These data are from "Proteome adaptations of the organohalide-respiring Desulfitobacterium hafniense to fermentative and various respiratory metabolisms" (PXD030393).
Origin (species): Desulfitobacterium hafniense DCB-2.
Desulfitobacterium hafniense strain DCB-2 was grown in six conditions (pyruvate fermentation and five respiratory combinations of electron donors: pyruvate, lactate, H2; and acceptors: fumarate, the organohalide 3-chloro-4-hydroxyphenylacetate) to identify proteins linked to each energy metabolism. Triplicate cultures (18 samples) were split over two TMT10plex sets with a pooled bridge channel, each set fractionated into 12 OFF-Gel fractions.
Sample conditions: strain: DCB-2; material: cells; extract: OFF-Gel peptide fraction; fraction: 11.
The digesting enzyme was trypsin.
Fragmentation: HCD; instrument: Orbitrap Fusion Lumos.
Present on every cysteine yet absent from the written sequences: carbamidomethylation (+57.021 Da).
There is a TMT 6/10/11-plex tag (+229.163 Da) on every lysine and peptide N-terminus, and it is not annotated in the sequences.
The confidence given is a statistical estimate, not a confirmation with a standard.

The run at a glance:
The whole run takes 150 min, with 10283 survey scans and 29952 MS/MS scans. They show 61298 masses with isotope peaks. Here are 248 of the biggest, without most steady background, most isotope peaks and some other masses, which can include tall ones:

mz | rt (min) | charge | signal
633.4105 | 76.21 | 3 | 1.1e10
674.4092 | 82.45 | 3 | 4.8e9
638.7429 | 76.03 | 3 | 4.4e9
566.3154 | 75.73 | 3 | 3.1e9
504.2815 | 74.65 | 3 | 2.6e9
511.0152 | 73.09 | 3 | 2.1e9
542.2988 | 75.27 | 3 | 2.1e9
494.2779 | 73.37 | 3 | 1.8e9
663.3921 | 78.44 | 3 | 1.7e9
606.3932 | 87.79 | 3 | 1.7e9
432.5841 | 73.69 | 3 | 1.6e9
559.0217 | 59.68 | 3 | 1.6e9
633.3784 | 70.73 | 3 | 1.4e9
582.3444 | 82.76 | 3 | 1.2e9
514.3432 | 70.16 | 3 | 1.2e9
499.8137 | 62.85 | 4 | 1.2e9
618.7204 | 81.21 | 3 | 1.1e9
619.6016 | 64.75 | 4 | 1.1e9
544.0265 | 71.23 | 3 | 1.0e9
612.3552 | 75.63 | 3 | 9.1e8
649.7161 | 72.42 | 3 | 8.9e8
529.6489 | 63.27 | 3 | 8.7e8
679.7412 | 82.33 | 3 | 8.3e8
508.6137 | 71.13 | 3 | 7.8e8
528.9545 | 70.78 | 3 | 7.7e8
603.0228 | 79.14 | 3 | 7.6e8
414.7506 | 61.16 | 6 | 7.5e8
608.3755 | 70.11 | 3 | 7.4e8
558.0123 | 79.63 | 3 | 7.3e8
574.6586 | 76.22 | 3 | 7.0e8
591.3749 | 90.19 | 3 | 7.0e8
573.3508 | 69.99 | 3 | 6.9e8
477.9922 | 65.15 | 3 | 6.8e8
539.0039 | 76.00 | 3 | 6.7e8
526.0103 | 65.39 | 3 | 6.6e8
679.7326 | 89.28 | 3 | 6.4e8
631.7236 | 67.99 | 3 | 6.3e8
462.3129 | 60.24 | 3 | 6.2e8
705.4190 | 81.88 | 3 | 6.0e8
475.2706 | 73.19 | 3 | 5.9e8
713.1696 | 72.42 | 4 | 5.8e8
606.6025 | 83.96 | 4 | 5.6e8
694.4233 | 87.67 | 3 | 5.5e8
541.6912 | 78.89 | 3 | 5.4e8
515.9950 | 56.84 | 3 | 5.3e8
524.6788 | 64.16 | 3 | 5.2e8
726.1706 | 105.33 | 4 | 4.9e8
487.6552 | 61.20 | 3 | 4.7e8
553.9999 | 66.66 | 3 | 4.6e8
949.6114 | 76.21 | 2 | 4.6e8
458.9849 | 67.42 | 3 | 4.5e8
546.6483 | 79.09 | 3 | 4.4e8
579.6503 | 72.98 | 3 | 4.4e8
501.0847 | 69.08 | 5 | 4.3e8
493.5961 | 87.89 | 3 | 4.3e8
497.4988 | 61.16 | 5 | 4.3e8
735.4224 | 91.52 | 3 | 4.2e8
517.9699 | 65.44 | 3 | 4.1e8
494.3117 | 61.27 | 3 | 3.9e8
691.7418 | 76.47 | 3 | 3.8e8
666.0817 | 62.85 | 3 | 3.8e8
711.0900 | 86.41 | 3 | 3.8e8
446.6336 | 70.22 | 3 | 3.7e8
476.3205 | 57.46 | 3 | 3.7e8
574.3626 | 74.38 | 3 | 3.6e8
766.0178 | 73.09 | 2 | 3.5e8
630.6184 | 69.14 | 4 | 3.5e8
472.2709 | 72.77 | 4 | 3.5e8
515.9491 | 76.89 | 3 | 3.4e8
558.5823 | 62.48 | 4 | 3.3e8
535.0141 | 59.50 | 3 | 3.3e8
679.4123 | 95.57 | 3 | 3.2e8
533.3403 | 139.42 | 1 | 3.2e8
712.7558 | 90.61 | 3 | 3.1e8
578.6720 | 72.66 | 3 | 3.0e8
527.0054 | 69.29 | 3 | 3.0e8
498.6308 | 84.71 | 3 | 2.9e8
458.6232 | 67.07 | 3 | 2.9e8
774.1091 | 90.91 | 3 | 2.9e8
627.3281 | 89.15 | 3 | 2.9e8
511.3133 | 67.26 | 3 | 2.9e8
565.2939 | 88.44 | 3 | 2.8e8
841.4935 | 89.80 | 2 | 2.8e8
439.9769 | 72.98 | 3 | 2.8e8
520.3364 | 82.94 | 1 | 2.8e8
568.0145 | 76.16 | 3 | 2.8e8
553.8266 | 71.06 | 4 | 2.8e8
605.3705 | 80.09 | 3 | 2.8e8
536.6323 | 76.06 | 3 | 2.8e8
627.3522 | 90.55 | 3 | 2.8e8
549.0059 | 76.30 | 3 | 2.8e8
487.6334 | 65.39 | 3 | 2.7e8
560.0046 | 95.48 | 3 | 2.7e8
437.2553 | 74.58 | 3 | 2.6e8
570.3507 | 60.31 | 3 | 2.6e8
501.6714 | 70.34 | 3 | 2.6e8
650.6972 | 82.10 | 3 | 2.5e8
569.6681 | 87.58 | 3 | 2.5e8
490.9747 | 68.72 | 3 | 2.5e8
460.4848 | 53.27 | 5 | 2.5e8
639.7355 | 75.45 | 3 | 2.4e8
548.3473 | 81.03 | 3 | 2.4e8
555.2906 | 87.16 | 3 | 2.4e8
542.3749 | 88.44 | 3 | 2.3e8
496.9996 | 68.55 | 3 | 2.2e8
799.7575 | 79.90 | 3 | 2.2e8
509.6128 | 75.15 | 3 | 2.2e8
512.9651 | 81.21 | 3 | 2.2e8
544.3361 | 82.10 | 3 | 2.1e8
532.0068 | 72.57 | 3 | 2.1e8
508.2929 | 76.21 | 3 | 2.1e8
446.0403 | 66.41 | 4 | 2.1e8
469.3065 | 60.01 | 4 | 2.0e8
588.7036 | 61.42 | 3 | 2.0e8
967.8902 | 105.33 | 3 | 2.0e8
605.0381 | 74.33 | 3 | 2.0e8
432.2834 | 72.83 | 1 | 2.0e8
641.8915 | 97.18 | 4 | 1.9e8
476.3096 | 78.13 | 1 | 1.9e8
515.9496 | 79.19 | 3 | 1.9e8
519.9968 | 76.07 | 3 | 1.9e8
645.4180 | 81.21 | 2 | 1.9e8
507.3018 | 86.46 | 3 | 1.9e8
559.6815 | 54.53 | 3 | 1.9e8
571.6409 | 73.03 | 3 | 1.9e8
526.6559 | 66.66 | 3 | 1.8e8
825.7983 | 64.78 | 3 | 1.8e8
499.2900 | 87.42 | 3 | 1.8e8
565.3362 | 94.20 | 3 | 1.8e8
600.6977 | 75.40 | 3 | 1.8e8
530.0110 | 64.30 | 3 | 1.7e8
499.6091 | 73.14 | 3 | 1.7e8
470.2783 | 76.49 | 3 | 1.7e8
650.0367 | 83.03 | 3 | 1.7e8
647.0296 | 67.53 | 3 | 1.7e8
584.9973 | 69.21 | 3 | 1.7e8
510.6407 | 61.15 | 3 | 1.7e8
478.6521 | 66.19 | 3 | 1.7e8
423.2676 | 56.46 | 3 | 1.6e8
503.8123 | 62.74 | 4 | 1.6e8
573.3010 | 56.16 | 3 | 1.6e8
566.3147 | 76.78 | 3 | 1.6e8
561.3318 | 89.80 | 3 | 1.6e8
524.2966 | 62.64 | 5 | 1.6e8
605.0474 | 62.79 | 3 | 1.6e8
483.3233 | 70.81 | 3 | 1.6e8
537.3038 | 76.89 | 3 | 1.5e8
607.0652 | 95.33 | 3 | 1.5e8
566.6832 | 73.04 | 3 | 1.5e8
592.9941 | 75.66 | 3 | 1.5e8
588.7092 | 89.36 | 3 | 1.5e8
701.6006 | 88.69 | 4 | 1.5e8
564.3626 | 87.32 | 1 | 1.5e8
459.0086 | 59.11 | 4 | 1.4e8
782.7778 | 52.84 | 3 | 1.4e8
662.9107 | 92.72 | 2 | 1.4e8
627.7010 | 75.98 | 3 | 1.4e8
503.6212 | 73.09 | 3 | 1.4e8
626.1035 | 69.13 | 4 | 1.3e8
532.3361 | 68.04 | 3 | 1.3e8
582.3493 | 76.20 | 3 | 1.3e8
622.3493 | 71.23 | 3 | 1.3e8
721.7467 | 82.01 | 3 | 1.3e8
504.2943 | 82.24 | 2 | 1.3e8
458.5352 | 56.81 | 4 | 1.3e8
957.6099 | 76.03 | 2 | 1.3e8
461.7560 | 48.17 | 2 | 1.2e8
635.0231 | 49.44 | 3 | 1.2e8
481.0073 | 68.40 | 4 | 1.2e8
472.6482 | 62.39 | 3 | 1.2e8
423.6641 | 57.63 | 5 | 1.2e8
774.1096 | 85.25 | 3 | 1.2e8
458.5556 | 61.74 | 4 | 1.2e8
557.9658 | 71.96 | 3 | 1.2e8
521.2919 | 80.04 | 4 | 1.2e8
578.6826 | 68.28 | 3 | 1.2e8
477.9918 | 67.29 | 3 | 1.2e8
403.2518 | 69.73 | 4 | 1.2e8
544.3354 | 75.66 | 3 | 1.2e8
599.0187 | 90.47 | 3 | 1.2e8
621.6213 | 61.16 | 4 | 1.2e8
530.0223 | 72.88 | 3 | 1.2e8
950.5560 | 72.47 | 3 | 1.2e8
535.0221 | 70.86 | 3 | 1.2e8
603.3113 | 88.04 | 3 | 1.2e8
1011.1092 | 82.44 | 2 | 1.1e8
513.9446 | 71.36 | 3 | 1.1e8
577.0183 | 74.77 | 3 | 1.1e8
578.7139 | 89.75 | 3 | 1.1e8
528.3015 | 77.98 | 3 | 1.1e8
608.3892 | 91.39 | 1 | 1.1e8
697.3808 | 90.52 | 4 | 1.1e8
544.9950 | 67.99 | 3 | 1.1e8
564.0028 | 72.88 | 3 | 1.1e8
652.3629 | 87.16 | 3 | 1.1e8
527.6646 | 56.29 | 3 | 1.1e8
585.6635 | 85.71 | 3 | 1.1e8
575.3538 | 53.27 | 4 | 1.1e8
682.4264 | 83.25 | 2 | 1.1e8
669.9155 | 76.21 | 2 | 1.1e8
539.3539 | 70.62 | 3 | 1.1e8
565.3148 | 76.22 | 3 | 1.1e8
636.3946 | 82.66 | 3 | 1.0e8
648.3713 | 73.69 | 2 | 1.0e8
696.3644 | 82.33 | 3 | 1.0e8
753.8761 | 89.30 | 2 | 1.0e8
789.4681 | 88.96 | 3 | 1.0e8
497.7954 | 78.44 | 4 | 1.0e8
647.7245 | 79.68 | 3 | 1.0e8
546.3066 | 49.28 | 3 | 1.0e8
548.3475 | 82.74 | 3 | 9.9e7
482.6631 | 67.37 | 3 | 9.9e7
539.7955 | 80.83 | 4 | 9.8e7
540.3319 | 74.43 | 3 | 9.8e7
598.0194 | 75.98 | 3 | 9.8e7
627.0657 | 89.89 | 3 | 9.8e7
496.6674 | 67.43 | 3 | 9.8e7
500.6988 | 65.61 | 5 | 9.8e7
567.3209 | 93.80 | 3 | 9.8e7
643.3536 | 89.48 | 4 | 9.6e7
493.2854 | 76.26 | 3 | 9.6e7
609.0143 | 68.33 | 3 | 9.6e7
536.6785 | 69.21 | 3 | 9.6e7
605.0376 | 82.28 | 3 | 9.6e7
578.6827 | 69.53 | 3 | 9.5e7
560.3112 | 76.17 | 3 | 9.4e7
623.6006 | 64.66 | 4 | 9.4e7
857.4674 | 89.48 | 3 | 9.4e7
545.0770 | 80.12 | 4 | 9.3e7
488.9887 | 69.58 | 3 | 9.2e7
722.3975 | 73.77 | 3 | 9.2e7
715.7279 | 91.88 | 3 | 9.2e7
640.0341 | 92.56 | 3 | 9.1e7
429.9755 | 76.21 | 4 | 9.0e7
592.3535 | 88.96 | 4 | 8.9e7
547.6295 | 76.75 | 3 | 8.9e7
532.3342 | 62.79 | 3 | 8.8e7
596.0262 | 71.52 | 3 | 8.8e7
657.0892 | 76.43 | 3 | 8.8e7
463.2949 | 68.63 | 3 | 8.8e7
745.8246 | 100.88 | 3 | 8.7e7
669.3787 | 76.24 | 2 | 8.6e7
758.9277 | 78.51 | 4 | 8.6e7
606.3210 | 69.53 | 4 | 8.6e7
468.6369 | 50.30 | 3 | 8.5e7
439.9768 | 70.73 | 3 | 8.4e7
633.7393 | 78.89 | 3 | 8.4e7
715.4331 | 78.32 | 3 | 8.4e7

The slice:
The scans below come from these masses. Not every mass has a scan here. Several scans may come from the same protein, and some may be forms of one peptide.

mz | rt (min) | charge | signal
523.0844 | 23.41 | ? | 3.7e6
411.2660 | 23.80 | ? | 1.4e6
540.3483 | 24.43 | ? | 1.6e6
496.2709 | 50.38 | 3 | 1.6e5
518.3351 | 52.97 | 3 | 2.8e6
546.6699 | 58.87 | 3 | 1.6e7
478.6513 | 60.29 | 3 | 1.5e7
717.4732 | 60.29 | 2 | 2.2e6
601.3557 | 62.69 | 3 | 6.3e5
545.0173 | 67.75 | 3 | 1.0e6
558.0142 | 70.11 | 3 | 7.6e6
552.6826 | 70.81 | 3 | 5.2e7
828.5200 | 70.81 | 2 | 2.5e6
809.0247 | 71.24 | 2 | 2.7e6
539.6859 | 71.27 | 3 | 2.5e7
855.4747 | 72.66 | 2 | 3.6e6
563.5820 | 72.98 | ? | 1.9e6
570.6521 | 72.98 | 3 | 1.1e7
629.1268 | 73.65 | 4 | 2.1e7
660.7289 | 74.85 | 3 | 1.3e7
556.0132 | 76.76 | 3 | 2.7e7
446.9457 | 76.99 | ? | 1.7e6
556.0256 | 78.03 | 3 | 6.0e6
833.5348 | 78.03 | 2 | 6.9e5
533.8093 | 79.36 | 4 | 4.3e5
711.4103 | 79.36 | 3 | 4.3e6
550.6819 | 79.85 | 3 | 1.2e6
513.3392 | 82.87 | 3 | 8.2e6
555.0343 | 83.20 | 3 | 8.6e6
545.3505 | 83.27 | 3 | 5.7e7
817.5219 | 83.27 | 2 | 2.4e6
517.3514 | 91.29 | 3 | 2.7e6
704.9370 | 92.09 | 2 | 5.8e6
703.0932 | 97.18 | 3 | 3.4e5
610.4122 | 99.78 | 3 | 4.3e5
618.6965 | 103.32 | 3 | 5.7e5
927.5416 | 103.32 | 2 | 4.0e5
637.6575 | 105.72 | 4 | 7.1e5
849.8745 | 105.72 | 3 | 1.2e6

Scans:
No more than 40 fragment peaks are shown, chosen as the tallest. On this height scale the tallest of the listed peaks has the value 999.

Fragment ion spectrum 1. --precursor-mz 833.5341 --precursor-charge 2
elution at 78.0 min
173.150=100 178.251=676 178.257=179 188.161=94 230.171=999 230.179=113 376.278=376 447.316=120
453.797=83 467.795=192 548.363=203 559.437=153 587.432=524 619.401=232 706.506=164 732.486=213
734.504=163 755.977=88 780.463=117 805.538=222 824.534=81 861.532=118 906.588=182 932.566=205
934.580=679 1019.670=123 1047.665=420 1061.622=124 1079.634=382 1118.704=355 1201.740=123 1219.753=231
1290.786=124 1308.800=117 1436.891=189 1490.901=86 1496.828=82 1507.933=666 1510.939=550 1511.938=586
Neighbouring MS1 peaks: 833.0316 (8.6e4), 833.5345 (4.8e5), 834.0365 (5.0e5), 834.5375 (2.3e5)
Potential peptides:
* KFAEIATAK (99%)
Peak annotations:
y1 +K 376.278
y2 +A 447.316
y3 +T 548.363
y4 +A 619.401
y5 +I 732.486
y6 +E 861.532
y7 +A 932.566
y8 +F 1079.634
b1 +K 587.432
b2 +F 734.504
b3 +A 805.538
b4 +E 934.580
b4++ 467.795
b5 +I 1047.665
b6 +A 1118.704
b7 +T 1219.753
b8 +A 1290.786
y8-H2O 1061.622
b7-H2O 1201.740
a1 559.437
a2 706.506
a4 906.588
a5 1019.670
parent-H2O++ 824.534
whole tag 230.171

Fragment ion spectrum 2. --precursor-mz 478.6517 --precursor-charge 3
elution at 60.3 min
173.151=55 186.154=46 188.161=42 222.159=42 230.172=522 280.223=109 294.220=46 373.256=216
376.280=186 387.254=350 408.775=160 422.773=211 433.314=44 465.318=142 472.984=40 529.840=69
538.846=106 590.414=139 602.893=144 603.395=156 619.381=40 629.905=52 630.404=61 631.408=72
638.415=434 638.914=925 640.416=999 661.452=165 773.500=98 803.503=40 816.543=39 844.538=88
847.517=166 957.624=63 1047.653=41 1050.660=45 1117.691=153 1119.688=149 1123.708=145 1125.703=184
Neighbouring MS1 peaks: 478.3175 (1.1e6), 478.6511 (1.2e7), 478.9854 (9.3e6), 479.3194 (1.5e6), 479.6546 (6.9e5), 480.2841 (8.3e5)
Potential peptides:
* KGEALTK (95%)
Peak annotations:
y1 +K 376.280
y3 +LT 590.414
y4 +A 661.452
y6 +GE 847.517
b1++ +K 294.220
b3 +GE 773.500
b3++ 387.254
b4 +A 844.538
b4++ 422.773
b5 +L 957.624
b6++ +T 529.840
a4 816.543
whole tag 230.172

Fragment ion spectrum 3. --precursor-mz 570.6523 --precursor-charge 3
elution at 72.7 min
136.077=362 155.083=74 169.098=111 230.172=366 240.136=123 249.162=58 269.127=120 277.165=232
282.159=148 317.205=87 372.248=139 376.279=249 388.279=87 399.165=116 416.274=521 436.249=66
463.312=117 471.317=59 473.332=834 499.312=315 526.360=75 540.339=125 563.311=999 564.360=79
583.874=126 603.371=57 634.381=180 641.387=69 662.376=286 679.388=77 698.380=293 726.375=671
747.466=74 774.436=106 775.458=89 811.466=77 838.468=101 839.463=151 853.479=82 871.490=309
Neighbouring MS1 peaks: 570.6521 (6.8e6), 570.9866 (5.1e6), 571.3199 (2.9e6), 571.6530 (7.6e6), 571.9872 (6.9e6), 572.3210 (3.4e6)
Potential peptides:
* SVM(+15.99)YIP(+15.99)GNNPK (30%)
* SVM(+15.99)YIPGNNP(+15.99)K (20%)
* something else (50%)
Same sequence; the site is what is uncertain.
Peak annotations for the first candidate:
y1 +K 376.279
y2 +P 473.332
y6 871.490
y6++ 436.249
b1 +S 317.205
b2 +V 416.274
b3 +M(+15.99) 563.311
b4 +Y 726.375
b5 +I 839.463
b3-CH4SO 499.312
b4-CH4SO 662.376
b5-CH4SO 775.458
a2 388.279
a4 698.380
a5 811.466
internal-P(+15.99)GNN 399.165
imm Y 136.077
whole tag 230.172

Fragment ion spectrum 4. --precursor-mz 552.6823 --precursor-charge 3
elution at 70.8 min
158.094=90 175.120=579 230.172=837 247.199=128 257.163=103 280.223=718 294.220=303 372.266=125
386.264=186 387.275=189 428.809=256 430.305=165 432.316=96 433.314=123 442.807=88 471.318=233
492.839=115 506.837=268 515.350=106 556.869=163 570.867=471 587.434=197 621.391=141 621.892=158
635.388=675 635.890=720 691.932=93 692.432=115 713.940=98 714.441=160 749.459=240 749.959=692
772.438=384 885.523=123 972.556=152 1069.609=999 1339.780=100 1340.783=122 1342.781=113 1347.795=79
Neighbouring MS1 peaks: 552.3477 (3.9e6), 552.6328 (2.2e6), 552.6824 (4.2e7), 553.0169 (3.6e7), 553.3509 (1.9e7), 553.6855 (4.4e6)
Potential peptides:
* KPSIGAQEIVR (99%)
Peak annotations:
y1 +R 175.120
y3 +IV 387.275
y7 772.438
y8 +I 885.523
y9 +S 972.556
y10 +P 1069.609
b1 +K 587.434
b1++ 294.220
b3++ +PS 386.264
b4++ +I 442.807
b5++ +G 471.318
b6++ +A 506.837
b7++ +Q 570.867
b8++ +E 635.388
b9++ +I 691.932
y1-NH3 158.094
y2-NH3 257.163
whole tag 230.172
b8++ 13C 635.890
b9++ 13C 692.432

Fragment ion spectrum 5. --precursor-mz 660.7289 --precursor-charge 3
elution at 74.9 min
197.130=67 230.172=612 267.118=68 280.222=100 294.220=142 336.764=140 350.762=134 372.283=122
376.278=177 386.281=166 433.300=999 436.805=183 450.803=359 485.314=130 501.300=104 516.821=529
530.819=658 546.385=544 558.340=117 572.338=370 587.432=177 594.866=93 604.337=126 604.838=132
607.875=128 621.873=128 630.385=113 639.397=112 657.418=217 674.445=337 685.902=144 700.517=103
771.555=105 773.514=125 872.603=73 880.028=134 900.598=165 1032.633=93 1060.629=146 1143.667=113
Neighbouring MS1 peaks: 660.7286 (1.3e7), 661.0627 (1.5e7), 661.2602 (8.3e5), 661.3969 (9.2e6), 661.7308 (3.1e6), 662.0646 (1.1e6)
Potential peptides:
* KLAECM(+15.99)VQIGK (99%)
Peak annotations:
y1 +K 376.278
y2 +G 433.300
y3 +I 546.385
y4 +Q 674.445
y5 +V 773.514
b1 +K 587.432
b1++ 294.220
b2 +L 700.517
b2++ 350.762
b3 +A 771.555
b3++ 386.281
b4 +E 900.598
b4++ 450.803
b5 +C 1060.629
b5++ 530.819
b6++ +M(+15.99) 604.337
y4-NH3 657.418
b6-CH4SO 1143.667
a4 872.603
a5 1032.633
parent-CH4SO+++ 639.397
whole tag 230.172
b6++ 13C 604.838

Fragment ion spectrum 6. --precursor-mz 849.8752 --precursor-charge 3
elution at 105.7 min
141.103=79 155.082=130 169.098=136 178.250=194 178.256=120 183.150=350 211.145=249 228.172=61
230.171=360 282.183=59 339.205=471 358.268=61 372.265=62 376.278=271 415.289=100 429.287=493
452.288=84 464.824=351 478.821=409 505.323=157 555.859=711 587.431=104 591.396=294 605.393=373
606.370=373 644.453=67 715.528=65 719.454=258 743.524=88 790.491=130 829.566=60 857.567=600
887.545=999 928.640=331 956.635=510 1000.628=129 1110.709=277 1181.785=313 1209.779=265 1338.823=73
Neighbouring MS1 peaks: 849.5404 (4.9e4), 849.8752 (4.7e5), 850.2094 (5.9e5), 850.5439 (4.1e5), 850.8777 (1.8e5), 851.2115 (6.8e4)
Potential peptides:
* KGVNVPGVPIQLPAITEK (99%)
Peak annotations:
y1 +K 376.278
y2 +E 505.323
y3 +T 606.370
y4 +I 719.454
y5 +A 790.491
y6 +P 887.545
y7 +L 1000.628
y10 +PIQ 1338.823
b1 +K 587.431
b2 +G 644.453
b3 +V 743.524
b3++ 372.265
b4 +N 857.567
b4++ 429.287
b5 +V 956.635
b5++ 478.821
b7 +PG 1110.709
b7++ 555.859
b8 +V 1209.779
b8++ 605.393
y1-H2O 358.268
a3 715.528
a4 829.566
a5 928.640
a8 1181.785
internal-PA-CO 141.103
internal-PG 155.082
internal-PA 169.098
internal-PI-CO 183.150
internal-PI 211.145
internal-LPA 282.183
internal-PIQ 339.205
internal-PIQL 452.288
whole tag 230.171

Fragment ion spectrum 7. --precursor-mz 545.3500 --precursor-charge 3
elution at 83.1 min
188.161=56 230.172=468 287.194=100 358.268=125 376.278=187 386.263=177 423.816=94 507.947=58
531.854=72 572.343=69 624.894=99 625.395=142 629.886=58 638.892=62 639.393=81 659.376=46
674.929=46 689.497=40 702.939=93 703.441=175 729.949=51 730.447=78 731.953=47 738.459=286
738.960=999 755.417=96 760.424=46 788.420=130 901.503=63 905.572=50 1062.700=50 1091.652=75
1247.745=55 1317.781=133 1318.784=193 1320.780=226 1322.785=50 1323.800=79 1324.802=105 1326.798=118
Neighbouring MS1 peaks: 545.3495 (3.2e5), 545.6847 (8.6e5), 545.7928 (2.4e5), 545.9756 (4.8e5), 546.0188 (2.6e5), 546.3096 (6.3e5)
Potential peptides:
* GVWSELKK (98%)
Peak annotations:
y1 +K 376.278
y3++ +LK 423.816
y5 +SE 1062.700
y5++ 531.854
y6++ +W 624.894
b1 +G 287.194
b2 +V 386.263
b3 +W 572.343
b4 +S 659.376
b5 +E 788.420
b6 +L 901.503
b7++ +K 629.886
a2 358.268
a5 760.424
whole tag 230.172
y6++ 13C 625.395

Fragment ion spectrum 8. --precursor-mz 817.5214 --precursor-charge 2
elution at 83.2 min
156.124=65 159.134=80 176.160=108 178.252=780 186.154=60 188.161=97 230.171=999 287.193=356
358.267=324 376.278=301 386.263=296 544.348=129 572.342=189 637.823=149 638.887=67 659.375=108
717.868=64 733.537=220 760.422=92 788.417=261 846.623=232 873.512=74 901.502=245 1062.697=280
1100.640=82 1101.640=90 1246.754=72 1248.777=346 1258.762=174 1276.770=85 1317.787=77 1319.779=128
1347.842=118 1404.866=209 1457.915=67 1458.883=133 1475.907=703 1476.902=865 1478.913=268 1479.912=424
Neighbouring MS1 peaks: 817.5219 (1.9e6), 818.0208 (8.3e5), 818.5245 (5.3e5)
Same neutral mass as scan 7, in a different charge state and at about the same time. Shared peaks include that scan's b1, b2, b3, b4, b5, b6, y1 and y5.
Potential peptides:
* GVWSELKK (95%)
Peak annotations:
y1 +K 376.278
y2 +K 733.537
y3 +L 846.623
y5 +SE 1062.697
y6 +W 1248.777
y7 +V 1347.842
b1 +G 287.193
b2 +V 386.263
b3 +W 572.342
b4 +S 659.375
b5 +E 788.417
b6 +L 901.502
b7 +K 1258.762
a2 358.267
a3 544.348
a5 760.422
a6 873.512
whole tag 230.171

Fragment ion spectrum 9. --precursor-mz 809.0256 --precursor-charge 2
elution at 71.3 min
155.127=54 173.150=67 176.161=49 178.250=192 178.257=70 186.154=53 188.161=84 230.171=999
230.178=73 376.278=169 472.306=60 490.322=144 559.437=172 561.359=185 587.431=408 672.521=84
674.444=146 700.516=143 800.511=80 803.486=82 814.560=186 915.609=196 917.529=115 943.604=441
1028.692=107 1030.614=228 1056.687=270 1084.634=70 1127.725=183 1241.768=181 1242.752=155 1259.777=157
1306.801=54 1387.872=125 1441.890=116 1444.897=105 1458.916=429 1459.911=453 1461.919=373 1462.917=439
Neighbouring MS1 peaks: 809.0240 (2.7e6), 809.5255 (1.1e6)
Potential peptides:
* KLNELANK (99%)
Peak annotations:
y1 +K 376.278
y2 +N 490.322
y3 +A 561.359
y4 +L 674.444
y5 +E 803.486
y6 +N 917.529
y7 +L 1030.614
b1 +K 587.431
b2 +L 700.516
b3 +N 814.560
b4 +E 943.604
b4++ 472.306
b5 +L 1056.687
b6 +A 1127.725
b7 +N 1241.768
a1 559.437
a2 672.521
a4 915.609
a5 1028.692
parent-NH3++ 800.511
whole tag 230.171

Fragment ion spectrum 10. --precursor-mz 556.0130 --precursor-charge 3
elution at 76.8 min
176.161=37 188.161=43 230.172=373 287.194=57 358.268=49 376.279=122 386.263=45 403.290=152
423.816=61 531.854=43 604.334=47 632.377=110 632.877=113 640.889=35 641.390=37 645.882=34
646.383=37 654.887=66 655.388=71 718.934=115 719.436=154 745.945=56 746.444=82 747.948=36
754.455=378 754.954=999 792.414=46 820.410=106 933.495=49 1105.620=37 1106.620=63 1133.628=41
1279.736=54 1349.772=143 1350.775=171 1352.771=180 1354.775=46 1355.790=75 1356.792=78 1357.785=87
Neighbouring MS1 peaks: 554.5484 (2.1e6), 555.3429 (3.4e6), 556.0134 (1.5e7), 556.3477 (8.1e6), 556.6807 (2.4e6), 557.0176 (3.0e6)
Relative to scan 8, the neutral mass is about 31.99 Da heavier. Recurring here: scan 8's b1, b2 and y1. Shifted by that mass: that scan's b3 to 604.334, b5 to 820.410, b6 to 933.495.
Potential peptides:
* GVW(+31.99)SELKK (90%)
Peak annotations:
y1 +K 376.279
y3++ +LK 423.816
y5++ +SE 531.854
y6++ +W(+31.99) 640.889
b1 +G 287.194
b2 +V 386.263
b3 +W(+31.99) 604.334
b5 +SE 820.410
b6 +L 933.495
b7++ +K 645.882
y6-NH3++ 632.377
a2 358.268
a5 792.414
whole tag 230.172
y6-NH3++ 13C 632.877
y6++ 13C 641.390
b7++ 13C 646.383

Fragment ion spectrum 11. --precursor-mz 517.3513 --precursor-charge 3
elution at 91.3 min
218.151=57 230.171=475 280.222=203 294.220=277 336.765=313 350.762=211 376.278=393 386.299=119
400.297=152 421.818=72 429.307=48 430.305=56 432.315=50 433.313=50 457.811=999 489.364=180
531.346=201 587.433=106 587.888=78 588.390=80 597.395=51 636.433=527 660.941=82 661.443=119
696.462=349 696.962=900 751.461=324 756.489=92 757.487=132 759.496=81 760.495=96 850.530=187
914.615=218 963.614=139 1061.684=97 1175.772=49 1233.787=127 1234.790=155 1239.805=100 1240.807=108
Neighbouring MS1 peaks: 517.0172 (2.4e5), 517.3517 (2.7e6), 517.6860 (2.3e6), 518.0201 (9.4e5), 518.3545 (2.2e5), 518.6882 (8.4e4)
Potential peptides:
* KIVDFIK (99%)
Peak annotations:
y1 +K 376.278
y2 +I 489.364
y3 +F 636.433
y4 +D 751.461
y5 +V 850.530
y6 +I 963.614
b1 +K 587.433
b1++ 294.220
b2++ +I 350.762
b3++ +V 400.297
b4 +D 914.615
b4++ 457.811
b5 +F 1061.684
b5++ 531.346
b6++ +I 587.888
whole tag 230.171
b6++ 13C 588.390

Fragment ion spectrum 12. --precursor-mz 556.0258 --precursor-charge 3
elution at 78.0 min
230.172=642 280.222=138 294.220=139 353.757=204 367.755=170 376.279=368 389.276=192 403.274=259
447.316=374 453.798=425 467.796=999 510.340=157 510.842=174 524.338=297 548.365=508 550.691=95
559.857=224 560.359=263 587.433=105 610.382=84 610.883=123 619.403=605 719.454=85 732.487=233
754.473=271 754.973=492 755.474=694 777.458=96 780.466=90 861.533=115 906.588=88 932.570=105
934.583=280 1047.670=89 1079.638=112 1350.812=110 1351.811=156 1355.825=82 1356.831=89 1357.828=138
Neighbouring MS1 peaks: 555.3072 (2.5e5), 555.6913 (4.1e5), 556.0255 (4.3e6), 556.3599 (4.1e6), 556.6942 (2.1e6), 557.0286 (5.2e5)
The same neutral mass as scan 1, in a different charge state and at about the same time. Shared peaks include scan 1's y1, y2, y3, y4, y5, y6, y7 and y8.
Potential peptides:
* KFAEIATAK (99%)
Peak annotations:
y1 +K 376.279
y2 +A 447.316
y3 +T 548.365
y4 +A 619.403
y5 +I 732.487
y6 +E 861.533
y7 +A 932.570
y8 +F 1079.638
b1 +K 587.433
b1++ 294.220
b2++ +F 367.755
b3++ +A 403.274
b4 +E 934.583
b4++ 467.796
b5 +I 1047.670
b5++ 524.338
b6++ +A 559.857
b7++ +T 610.382
a4 906.588
whole tag 230.172
b6++ 13C 560.359
b7++ 13C 610.883

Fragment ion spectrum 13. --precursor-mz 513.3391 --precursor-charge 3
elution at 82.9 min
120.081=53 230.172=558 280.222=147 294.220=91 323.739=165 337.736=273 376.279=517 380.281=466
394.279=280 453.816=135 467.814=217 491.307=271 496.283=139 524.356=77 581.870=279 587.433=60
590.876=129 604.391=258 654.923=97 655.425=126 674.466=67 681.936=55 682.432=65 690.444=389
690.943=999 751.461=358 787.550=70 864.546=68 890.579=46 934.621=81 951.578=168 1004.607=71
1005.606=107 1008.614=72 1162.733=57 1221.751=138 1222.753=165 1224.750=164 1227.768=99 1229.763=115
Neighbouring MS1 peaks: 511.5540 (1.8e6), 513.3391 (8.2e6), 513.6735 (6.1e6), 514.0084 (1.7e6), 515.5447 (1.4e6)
Potential peptides:
* KSIFLDK (99%)
Peak annotations:
y1 +K 376.279
y2 +D 491.307
y3 +L 604.391
y4 +F 751.461
y5 +I 864.546
y6 +S 951.578
b1 +K 587.433
b1++ 294.220
b2 +S 674.466
b2++ 337.736
b3 +I 787.550
b3++ 394.279
b4 +F 934.621
b4++ 467.814
b5++ +L 524.356
b6 +D 1162.733
b6++ 581.870
imm F 120.081
whole tag 230.172

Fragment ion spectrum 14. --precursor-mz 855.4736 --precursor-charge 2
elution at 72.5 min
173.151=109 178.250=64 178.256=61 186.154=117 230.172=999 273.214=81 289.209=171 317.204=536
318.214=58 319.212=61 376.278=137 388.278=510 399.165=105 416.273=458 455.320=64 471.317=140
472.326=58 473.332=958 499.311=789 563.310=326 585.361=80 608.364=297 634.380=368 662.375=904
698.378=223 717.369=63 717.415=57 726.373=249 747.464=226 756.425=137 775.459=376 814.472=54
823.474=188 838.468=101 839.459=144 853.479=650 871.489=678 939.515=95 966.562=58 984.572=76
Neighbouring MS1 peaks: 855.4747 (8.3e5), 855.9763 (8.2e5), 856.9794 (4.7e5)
Potential peptides:
* SVM(+15.99)YIP(+15.99)GNNPK (70%)
* something else (30%)
Peak annotations:
y1 +K 376.278
y2 +P 473.332
y6 871.489
y7 +I 984.572
b1 +S 317.204
b2 +V 416.273
b3 +M(+15.99) 563.310
b4 +Y 726.373
b5 +I 839.459
y2-H2O 455.320
b3-CH4SO 499.311
b4-CH4SO 662.375
b5-CH4SO 775.459
a1 289.209
a2 388.278
a4 698.378
parent-CH4SO++ 823.474
internal-P(+15.99)GNN 399.165
whole tag 230.172

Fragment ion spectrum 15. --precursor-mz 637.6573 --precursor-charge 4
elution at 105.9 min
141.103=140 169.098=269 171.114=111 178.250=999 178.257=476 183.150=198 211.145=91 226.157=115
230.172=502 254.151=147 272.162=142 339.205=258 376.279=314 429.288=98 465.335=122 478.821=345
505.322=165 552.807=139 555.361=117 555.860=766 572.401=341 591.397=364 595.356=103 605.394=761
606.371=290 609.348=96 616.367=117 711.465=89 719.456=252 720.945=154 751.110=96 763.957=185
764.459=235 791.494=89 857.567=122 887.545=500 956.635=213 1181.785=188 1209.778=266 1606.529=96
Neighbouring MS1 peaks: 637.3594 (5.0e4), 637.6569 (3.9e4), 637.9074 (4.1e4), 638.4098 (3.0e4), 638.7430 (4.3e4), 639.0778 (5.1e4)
The same neutral mass as scan 6, at another charge and at about the same time. Recurring here: that scan's b7++, b8, b8++, y1, y2, y3, y4 and y6.
Potential peptides:
* KGVNVPGVPIQLPAITEK (99%)
Peak annotations:
y1 +K 376.279
y2 +E 505.322
y3 +T 606.371
y4 +I 719.456
y6 +PA 887.545
b4 857.567
b4++ 429.288
b5 +V 956.635
b5++ 478.821
b7++ +PG 555.860
b8 +V 1209.778
b8++ 605.394
a8 1181.785
internal-PA-CO 141.103
internal-PA 169.098
internal-PI-CO 183.150
internal-PI 211.145
internal-VPG 254.151
internal-PIQ 339.205
whole tag 230.172

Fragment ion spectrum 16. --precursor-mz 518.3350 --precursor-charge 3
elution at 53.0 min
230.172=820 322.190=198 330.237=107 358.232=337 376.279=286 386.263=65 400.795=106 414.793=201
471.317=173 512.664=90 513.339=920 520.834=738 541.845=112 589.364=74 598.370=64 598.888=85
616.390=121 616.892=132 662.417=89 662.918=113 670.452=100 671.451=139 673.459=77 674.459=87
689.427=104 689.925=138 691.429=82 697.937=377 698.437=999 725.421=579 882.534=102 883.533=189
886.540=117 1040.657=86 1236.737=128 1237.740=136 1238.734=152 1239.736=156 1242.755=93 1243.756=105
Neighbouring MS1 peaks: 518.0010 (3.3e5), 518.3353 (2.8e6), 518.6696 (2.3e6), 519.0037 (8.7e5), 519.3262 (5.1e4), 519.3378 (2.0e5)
Potential peptides:
* QIKPDHK (95%)
Peak annotations:
y1 +K 376.279
y2 +H 513.339
y4 +PD 725.421
y5++ +K 541.845
b1 +Q 358.232
b2 +I 471.317
b3++ +K 414.793
b5 +PD 1040.657
b5++ 520.834
b6++ +H 589.364
a1 330.237
parent-NH3+++ 512.664
whole tag 230.172

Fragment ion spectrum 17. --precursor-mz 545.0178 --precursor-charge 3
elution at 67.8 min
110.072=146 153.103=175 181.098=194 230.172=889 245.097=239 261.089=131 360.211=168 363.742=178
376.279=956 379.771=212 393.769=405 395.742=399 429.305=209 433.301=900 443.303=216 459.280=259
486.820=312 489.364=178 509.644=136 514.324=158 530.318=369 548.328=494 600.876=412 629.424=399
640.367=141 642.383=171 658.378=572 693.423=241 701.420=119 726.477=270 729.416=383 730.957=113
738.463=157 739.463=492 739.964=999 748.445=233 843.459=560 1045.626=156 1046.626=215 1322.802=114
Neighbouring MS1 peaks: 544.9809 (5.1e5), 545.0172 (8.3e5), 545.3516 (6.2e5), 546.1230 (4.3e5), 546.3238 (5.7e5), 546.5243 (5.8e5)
Potential peptides:
* GKAAVSLN(+0.98)GK (99%)
Peak annotations:
y1 +K 376.279
y2 +G 433.301
y3 +N(+0.98) 548.328
y5 +SL 748.445
b4++ 393.769
b5++ +V 443.303
b6++ +S 486.820
b8++ +LN(+0.98) 600.876
y3-H2O 530.318
whole tag 230.172

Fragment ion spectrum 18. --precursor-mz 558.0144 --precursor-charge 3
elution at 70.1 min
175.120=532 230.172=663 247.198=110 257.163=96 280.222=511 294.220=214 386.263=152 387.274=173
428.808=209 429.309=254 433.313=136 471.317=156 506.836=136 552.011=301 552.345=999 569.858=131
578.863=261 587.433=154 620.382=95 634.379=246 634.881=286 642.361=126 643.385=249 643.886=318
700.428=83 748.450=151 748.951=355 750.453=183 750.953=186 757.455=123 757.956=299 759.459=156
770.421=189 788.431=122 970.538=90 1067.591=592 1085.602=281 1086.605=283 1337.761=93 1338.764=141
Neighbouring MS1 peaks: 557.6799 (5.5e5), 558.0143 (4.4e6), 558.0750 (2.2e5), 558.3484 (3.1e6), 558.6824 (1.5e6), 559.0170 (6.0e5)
Potential peptides: not identified

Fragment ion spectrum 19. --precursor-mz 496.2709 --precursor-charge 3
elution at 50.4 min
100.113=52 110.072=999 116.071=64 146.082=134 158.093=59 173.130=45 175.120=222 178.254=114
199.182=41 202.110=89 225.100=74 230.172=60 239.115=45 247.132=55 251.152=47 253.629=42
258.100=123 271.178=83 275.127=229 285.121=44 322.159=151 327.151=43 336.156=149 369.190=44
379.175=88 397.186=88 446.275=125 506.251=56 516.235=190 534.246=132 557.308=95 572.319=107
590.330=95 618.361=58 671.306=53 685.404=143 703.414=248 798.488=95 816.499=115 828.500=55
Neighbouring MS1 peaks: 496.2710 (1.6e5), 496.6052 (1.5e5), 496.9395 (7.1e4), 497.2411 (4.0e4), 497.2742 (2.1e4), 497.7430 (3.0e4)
Potential peptides: unidentified

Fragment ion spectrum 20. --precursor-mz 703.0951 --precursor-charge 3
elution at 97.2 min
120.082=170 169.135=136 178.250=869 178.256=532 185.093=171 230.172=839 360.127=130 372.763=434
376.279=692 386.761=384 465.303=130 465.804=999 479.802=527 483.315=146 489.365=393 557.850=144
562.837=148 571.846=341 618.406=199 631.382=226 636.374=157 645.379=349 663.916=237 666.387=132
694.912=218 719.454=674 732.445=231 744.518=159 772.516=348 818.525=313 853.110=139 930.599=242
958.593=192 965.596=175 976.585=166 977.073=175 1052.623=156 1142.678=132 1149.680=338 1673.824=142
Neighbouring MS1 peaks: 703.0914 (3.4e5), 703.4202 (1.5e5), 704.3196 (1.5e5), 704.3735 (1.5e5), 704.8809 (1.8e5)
Potential peptides:
* KGQWPSFVTEIK (99%)
Peak annotations:
y1 +K 376.279
y2 +I 489.365
y3 +E 618.406
y4 +T 719.454
y5 +V 818.525
y6 +F 965.596
y7 +S 1052.623
y8 +P 1149.680
b3 +KGQ 772.516
b3++ 386.761
b4 +W 958.593
b4++ 479.802
b6 +PS 1142.678
b6++ 571.846
b7++ +F 645.379
b8++ +V 694.912
b6-H2O++ 562.837
b7-H2O++ 636.374
a3 744.518
a4 930.599
internal-PS 185.093
imm F 120.082
whole tag 230.172

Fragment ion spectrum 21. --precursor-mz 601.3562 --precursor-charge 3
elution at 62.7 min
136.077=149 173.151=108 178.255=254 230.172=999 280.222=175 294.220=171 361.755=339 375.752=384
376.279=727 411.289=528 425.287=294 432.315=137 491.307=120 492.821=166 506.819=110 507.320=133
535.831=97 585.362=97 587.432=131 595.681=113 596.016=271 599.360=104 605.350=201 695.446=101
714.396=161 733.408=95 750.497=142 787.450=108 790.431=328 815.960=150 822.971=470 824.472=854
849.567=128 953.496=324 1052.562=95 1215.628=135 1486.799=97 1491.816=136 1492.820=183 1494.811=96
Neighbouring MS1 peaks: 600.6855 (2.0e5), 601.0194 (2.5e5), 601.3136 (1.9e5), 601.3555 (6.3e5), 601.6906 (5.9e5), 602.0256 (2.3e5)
Potential peptides:
* KYVYGQNDK (99%)
Peak annotations:
y1 +K 376.279
y2 +D 491.307
y3 +N 605.350
y4 +Q 733.408
y5 +G 790.431
y6 +Y 953.496
y7 +V 1052.562
y8 +Y 1215.628
b1 +K 587.432
b1++ 294.220
b2 +Y 750.497
b2++ 375.752
b3 +V 849.567
b3++ 425.287
b4++ +Y 506.819
b6++ +GQ 599.360
parent-NH3+++ 595.681
imm Y 136.077
whole tag 230.172
b4++ 13C 507.320

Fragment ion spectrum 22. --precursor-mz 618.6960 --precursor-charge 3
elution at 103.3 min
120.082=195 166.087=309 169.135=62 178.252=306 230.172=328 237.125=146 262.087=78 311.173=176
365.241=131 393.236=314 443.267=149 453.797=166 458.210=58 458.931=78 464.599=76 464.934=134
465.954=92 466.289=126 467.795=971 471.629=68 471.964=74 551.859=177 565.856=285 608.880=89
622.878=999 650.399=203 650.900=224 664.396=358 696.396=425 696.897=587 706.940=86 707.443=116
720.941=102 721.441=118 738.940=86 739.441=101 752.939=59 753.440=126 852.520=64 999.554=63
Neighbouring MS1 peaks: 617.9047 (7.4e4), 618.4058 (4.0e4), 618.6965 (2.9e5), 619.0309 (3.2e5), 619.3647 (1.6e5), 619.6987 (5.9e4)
Potential peptides:
* YPSKPVNM(+15.99)IIAF (99%)
Peak annotations:
y1 +F 166.087
y2 +A 237.125
b1 +Y 393.236
b4++ +PSK 467.795
b6++ +PV 565.856
b7++ +N 622.878
b8++ +M(+15.99) 696.396
b9++ +I 752.939
a1 365.241
internal-NM(+15.99) 262.087
internal-PVN 311.173
internal-PVNM(+15.99) 458.210
internal-PSKPVN 852.520
imm F 120.082
whole tag 230.172
b8++ 13C 696.897

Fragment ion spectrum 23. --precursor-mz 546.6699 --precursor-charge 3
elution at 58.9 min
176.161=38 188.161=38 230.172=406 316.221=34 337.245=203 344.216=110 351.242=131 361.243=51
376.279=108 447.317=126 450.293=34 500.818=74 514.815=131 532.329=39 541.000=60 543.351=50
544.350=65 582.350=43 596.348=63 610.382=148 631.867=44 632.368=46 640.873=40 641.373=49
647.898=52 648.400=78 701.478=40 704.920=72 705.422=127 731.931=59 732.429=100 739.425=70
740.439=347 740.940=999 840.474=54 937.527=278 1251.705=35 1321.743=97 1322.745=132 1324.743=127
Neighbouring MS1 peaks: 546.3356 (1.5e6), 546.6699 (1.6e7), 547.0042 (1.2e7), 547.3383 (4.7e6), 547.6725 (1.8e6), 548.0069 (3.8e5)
Potential peptides:
* NKPTEYAK (99%)
Peak annotations:
y1 +K 376.279
y2 +A 447.317
y3 +Y 610.382
y4 +E 739.425
y5 +T 840.474
y6 +P 937.527
y7++ +K 647.898
b1 +N 344.216
b2 +K 701.478
b2++ 351.242
b4++ +PT 450.293
b5++ +E 514.815
b6++ +Y 596.348
b7++ +A 631.867
a1 316.221
parent-NH3+++ 541.000
whole tag 230.172
b7++ 13C 632.368
y7++ 13C 648.400

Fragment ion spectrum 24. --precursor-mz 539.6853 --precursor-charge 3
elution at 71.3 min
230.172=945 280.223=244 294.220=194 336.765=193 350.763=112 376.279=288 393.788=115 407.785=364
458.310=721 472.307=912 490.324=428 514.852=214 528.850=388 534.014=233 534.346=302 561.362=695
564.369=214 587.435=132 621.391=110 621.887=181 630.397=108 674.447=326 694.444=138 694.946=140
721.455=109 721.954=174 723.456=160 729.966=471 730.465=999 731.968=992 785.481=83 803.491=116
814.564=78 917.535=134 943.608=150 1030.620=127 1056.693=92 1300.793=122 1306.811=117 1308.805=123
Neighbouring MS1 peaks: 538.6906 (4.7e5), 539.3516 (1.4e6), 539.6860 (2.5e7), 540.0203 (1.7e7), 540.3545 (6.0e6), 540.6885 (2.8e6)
Same neutral mass as scan 9, in a different charge state and at about the same time. Recurring here: scan 9's b5, y1, y2, y3, y4, y5, y6 and y7.
Potential peptides:
* KLNELANK (99%)
Peak annotations:
y1 +K 376.279
y2 +N 490.324
y3 +A 561.362
y4 +L 674.447
y5 +E 803.491
y6 +N 917.535
y7 +L 1030.620
b1 +K 587.435
b1++ 294.220
b2++ +L 350.763
b3 +N 814.564
b3++ 407.785
b4 +E 943.608
b4++ 472.307
b5 +L 1056.693
b5++ 528.850
b6++ +A 564.369
b7++ +N 621.391
y5-H2O 785.481
parent-NH3+++ 534.014
whole tag 230.172
parent-NH3+++ 13C 534.346

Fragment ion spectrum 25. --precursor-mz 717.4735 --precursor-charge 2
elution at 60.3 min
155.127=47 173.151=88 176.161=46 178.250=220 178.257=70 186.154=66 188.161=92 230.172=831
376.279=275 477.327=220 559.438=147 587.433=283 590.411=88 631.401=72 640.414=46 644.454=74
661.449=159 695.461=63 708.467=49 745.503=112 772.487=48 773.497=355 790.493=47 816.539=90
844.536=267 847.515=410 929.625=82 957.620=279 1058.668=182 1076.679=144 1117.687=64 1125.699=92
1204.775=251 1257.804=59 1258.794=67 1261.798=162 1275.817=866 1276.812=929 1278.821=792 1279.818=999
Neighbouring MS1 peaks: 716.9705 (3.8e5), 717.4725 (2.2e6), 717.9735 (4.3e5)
The same neutral mass as scan 2, at another charge and at about the same time. The peaks in common include that scan's b3, b4, b5, y1, y3, y4 and y6.
Potential peptides:
* KGEALTK (99%)
Peak annotations:
y1 +K 376.279
y2 +T 477.327
y3 +L 590.411
y4 +A 661.449
y5 +E 790.493
y6 +G 847.515
b1 +K 587.433
b2 +G 644.454
b3 +E 773.497
b4 +A 844.536
b5 +L 957.620
b6 +T 1058.668
y5-H2O 772.487
a1 559.438
a3 745.503
a4 816.539
a5 929.625
parent-H2O++ 708.467
whole tag 230.172

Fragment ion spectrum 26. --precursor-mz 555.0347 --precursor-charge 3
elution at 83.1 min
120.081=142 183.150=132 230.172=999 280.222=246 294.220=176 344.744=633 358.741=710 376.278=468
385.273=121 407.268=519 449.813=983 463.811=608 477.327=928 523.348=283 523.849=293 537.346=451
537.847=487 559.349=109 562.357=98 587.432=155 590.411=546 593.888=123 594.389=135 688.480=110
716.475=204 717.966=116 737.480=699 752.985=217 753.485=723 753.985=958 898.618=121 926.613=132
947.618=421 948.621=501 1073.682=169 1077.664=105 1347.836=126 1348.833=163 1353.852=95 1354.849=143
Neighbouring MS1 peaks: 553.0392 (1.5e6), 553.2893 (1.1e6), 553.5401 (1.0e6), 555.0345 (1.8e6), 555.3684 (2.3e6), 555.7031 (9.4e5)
Potential peptides:
* KEPIFITK (99%)
Peak annotations:
y1 +K 376.278
y2 +T 477.327
y3 +I 590.411
y4 +F 737.480
y6 +PI 947.618
b1 +K 587.432
b1++ 294.220
b2 +E 716.475
b2++ 358.741
b3++ +P 407.268
b4 +I 926.613
b4++ 463.811
b5 +F 1073.682
b5++ 537.346
b6++ +I 593.888
a2 688.480
a4 898.618
imm F 120.081
whole tag 230.172
b5++ 13C 537.847
b6++ 13C 594.389
y6 13C 948.621

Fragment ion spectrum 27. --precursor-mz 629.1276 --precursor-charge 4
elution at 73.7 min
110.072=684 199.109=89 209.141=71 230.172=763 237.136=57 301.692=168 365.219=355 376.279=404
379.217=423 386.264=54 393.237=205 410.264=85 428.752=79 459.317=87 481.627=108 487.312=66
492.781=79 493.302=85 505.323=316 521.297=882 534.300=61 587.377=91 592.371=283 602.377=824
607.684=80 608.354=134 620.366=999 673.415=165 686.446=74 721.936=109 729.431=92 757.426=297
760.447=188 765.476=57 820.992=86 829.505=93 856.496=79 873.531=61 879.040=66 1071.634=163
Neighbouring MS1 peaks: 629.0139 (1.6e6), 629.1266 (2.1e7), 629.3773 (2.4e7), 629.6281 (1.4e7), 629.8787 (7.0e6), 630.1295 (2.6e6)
Potential peptides:
* YQVHVQTKPTLSAPEK (99%)
Peak annotations:
y1 +K 376.279
y2 +E 505.323
y3 +P 602.377
y3++ 301.692
y4 +A 673.415
y5 +S 760.447
y6 +L 873.531
y8 +PT 1071.634
y10++ +TK 765.476
y11++ +Q 829.505
y12++ +V 879.040
b1 +Y 393.237
b2 +Q 521.297
b3 +V 620.366
b4 +H 757.426
b4++ 379.217
b5 +V 856.496
b5++ 428.752
b6++ +Q 492.781
b8++ +TK 721.936
b8+++ 481.627
b10++ +PT 820.992
y2-H2O 487.312
b7-H2O++ 534.300
a2 493.302
a3 592.371
a4 729.431
internal-PT 199.109
internal-VH-CO 209.141
internal-VH 237.136
internal-TK 459.317
internal-QTK 587.377
internal-VQTK 686.446
imm H 110.072
whole tag 230.172

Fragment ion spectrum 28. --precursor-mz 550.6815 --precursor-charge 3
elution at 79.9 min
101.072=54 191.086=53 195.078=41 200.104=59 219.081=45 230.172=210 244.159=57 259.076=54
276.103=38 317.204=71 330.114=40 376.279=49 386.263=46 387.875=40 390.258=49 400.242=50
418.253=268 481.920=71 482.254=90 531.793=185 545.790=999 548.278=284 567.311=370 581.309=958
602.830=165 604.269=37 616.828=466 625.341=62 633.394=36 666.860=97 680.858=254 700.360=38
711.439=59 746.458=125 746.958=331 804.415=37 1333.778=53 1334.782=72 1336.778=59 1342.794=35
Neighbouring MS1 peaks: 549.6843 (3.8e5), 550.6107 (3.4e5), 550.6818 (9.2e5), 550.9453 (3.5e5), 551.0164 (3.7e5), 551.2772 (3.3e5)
Potential peptides:
* GVW(+15.99)SELKK (30%)
* something else (70%)
Peak annotations:
y1 +K 376.279
b2 +GV 386.263
b5 +W(+15.99)SE 804.415
whole tag 230.172

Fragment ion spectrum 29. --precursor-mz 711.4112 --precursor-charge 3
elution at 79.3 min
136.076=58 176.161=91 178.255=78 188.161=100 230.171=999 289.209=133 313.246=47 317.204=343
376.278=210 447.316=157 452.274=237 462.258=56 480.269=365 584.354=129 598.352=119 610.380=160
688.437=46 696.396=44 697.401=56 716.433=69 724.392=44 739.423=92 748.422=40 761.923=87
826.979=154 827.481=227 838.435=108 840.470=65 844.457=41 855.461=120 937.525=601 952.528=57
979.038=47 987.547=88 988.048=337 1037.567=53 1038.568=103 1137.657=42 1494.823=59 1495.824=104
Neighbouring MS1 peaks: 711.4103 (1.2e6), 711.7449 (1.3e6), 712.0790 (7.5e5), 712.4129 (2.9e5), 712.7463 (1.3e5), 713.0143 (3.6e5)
Against scan 23, this peptide measures about 494.22 Da heavier. The peaks in common include that scan's y1, y2, y3, y4, y5 and y6. Shifted by that mass, divided by the ion's charge: that scan's b1 to 838.435 (b5 here), b2++ to 598.352 (b6++ here), b4++ to 697.401 (b8++ here), b5++ to 761.923 (b9++ here).
Potential peptides:
* SYPFNKPTEYAK (99%)
Peak annotations:
y1 +K 376.278
y2 +A 447.316
y3 +Y 610.380
y4 +E 739.423
y5 +T 840.470
y6 +P 937.525
y10++ 826.979
b1 +S 317.204
b2 +Y 480.269
b4 +PF 724.392
b5 +N 838.435
b6++ +K 598.352
b8++ +PT 697.401
b9++ +E 761.923
b2-H2O 462.258
a1 289.209
a2 452.274
a4 696.396
internal-PFNK 716.433
imm Y 136.076
whole tag 230.171
y10++ 13C 827.481

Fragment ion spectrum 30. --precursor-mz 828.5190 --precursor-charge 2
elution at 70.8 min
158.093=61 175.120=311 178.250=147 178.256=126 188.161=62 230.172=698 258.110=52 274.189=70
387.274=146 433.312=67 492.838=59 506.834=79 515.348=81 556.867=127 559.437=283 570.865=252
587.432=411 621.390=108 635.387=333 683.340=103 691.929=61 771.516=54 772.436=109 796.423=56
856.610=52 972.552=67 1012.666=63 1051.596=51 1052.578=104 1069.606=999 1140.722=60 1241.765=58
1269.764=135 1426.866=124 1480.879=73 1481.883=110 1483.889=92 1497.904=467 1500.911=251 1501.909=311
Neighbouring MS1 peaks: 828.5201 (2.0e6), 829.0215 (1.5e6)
Same neutral mass as scan 4, in a different charge state and at about the same time. Recurring here: scan 4's b7++, b8++, b9++, y1, y3, y7, y9 and y10.
Potential peptides:
* KPSIGAQEIVR (99%)
Peak annotations:
y1 +R 175.120
y2 +V 274.189
y3 +I 387.274
y7 772.436
y9 +SI 972.552
y10 +P 1069.606
b1 +K 587.432
b3 +PS 771.516
b6 +IGA 1012.666
b6++ 506.834
b7 +Q 1140.722
b7++ 570.865
b8 +E 1269.764
b8++ 635.387
b9++ +I 691.929
y1-NH3 158.093
y10-H2O 1051.596
y10-NH3 1052.578
a1 559.437
a8 1241.765
internal-QE 258.110
whole tag 230.172

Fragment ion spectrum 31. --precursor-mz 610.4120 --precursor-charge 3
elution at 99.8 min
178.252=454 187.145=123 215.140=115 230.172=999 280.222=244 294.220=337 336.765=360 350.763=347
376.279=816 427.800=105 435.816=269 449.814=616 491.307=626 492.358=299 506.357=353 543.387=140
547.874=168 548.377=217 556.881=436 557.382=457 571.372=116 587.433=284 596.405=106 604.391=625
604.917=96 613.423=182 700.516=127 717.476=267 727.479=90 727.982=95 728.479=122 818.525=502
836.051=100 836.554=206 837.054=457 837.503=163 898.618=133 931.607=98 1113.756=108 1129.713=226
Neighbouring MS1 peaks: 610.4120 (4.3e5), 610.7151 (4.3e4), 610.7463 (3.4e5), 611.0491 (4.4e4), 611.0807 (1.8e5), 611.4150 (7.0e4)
Potential peptides:
* KLPTITLLN(+0.98)K (99%)
Peak annotations:
y1 +K 376.279
y2 +N(+0.98) 491.307
y3 +L 604.391
y4 +L 717.476
y5 +T 818.525
y6 +I 931.607
y8 +PT 1129.713
b1 +K 587.433
b1++ 294.220
b2 +L 700.516
b2++ 350.763
b4 +PT 898.618
b4++ 449.814
b5++ +I 506.357
b6++ +T 556.881
b7++ +L 613.423
b9++ +LN(+0.98) 727.479
b6-H2O++ 547.874
internal-TI-CO 187.145
internal-TI 215.140
whole tag 230.172
b6-H2O++ 13C 548.377
b6++ 13C 557.382
b9++ 13C 727.982
b9++ 13C2 728.479

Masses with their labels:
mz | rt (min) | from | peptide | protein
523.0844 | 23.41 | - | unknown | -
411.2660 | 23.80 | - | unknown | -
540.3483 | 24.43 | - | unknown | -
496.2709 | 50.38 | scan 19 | unknown | -
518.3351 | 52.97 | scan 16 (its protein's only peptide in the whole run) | QIKPDHK | Prokaryotic membrane lipoprotein lipid attachment site profile (B8FUF6) (rests on one peptide)
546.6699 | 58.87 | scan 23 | NKPTEYAK | FAD-dependent protein C-terminal domain-containing protein (B8G0Z9)
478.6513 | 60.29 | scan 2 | KGEALTK | Pyrimidine-nucleoside phosphorylase (B8FPN3)
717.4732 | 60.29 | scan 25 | KGEALTK | Pyrimidine-nucleoside phosphorylase (B8FPN3)
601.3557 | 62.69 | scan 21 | KYVYGQNDK | Uncharacterized protein (B8FVL9)
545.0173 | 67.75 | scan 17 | GKAAVSLN(+0.98)GK | Citryl-CoA lyase (B8G048)
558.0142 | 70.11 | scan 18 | unknown | -
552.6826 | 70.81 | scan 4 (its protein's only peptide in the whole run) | KPSIGAQEIVR | Phosphate transport regulator (B8FVG2) (rests on one peptide)
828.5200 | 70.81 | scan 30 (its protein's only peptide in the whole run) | KPSIGAQEIVR | Phosphate transport regulator (B8FVG2) (rests on one peptide)
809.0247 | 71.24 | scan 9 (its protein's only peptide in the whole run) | KLNELANK | Type I-B CRISPR-associated protein Cas8b/Csh1 (B8FSG5) (rests on one peptide)
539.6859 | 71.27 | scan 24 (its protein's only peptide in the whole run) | KLNELANK | Type I-B CRISPR-associated protein Cas8b/Csh1 (B8FSG5) (rests on one peptide)
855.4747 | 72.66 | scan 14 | SVM(+15.99)YIP(+15.99)GNNPK (uncertain) | Citryl-CoA lyase (B8G048), if the peptide is right
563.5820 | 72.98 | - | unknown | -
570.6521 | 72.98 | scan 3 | SVM(+15.99)YIP(+15.99)GNNPK (only a guess) | Citryl-CoA lyase (B8G048), if the peptide is right
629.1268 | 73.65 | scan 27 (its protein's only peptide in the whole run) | YQVHVQTKPTLSAPEK | dnaG (rests on one peptide)
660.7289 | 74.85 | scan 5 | KLAECM(+15.99)VQIGK | Pyrimidine-nucleoside phosphorylase (B8FPN3)
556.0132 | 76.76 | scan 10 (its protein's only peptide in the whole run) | GVW(+31.99)SELKK | secE (rests on one peptide)
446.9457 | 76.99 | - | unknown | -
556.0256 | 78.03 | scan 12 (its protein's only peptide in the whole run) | KFAEIATAK | Uncharacterized protein (B8FRX7) (rests on one peptide)
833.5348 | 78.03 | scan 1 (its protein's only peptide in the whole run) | KFAEIATAK | Uncharacterized protein (B8FRX7) (rests on one peptide)
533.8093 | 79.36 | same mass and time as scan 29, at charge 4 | SYPFNKPTEYAK | FAD-dependent protein C-terminal domain-containing protein (B8G0Z9)
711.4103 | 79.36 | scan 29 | SYPFNKPTEYAK | FAD-dependent protein C-terminal domain-containing protein (B8G0Z9)
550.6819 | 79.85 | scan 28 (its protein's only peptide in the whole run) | GVW(+15.99)SELKK (only a guess) | secE, if the peptide is right (rests on one peptide)
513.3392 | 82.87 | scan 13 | KSIFLDK | Electron transfer flavoprotein alpha/beta-subunit (B8FX80)
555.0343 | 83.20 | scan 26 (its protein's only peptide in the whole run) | KEPIFITK | Antitoxin (B8G1F7) (rests on one peptide)
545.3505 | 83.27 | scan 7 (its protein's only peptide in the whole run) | GVWSELKK | secE (rests on one peptide)
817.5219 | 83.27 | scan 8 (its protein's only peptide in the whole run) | GVWSELKK | secE (rests on one peptide)
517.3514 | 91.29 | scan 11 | KIVDFIK | Electron transfer flavoprotein alpha/beta-subunit (B8FX80)
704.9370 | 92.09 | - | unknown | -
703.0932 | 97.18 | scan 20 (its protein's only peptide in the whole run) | KGQWPSFVTEIK | Sulfite reductase, dissimilatory-type alpha subunit (B8G0Q1) (rests on one peptide)
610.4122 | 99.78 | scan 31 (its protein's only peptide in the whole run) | KLPTITLLN(+0.98)K | RNAP delta factor (B8FZ88) (rests on one peptide)
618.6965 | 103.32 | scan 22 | YPSKPVNM(+15.99)IIAF | Uncharacterized protein (B8FVL9)
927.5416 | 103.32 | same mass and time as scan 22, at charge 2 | YPSKPVNM(+15.99)IIAF | Uncharacterized protein (B8FVL9)
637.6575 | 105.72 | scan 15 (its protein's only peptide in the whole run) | KGVNVPGVPIQLPAITEK | Pyruvate kinase (B8FWG8) (rests on one peptide)
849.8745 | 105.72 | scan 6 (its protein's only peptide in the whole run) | KGVNVPGVPIQLPAITEK | Pyruvate kinase (B8FWG8) (rests on one peptide)

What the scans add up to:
- Scans 2, 5 and 25: 2 peptides of Pyrimidine-nucleoside phosphorylase (Dhaf_3447, B8FPN3). These scans cover residues 12-18 and 216-226 of its 430 residues.
- Scans 11 and 13: 2 peptides of Electron transfer flavoprotein alpha/beta-subunit (Dhaf_2775, B8FX80). These scans cover residues 286-292 and 296-302 of its 428 residues.
- Scans 21 and 22: 2 peptides of Uncharacterized protein (Dhaf_4416, B8FVL9). These scans cover residues 35-46 and 307-315 of its 327 residues.
- Scans 23 and 29: 2 peptides of FAD-dependent protein C-terminal domain-containing protein (Dhaf_1155, B8G0Z9). These scans cover residues 326-337 of its 477 residues.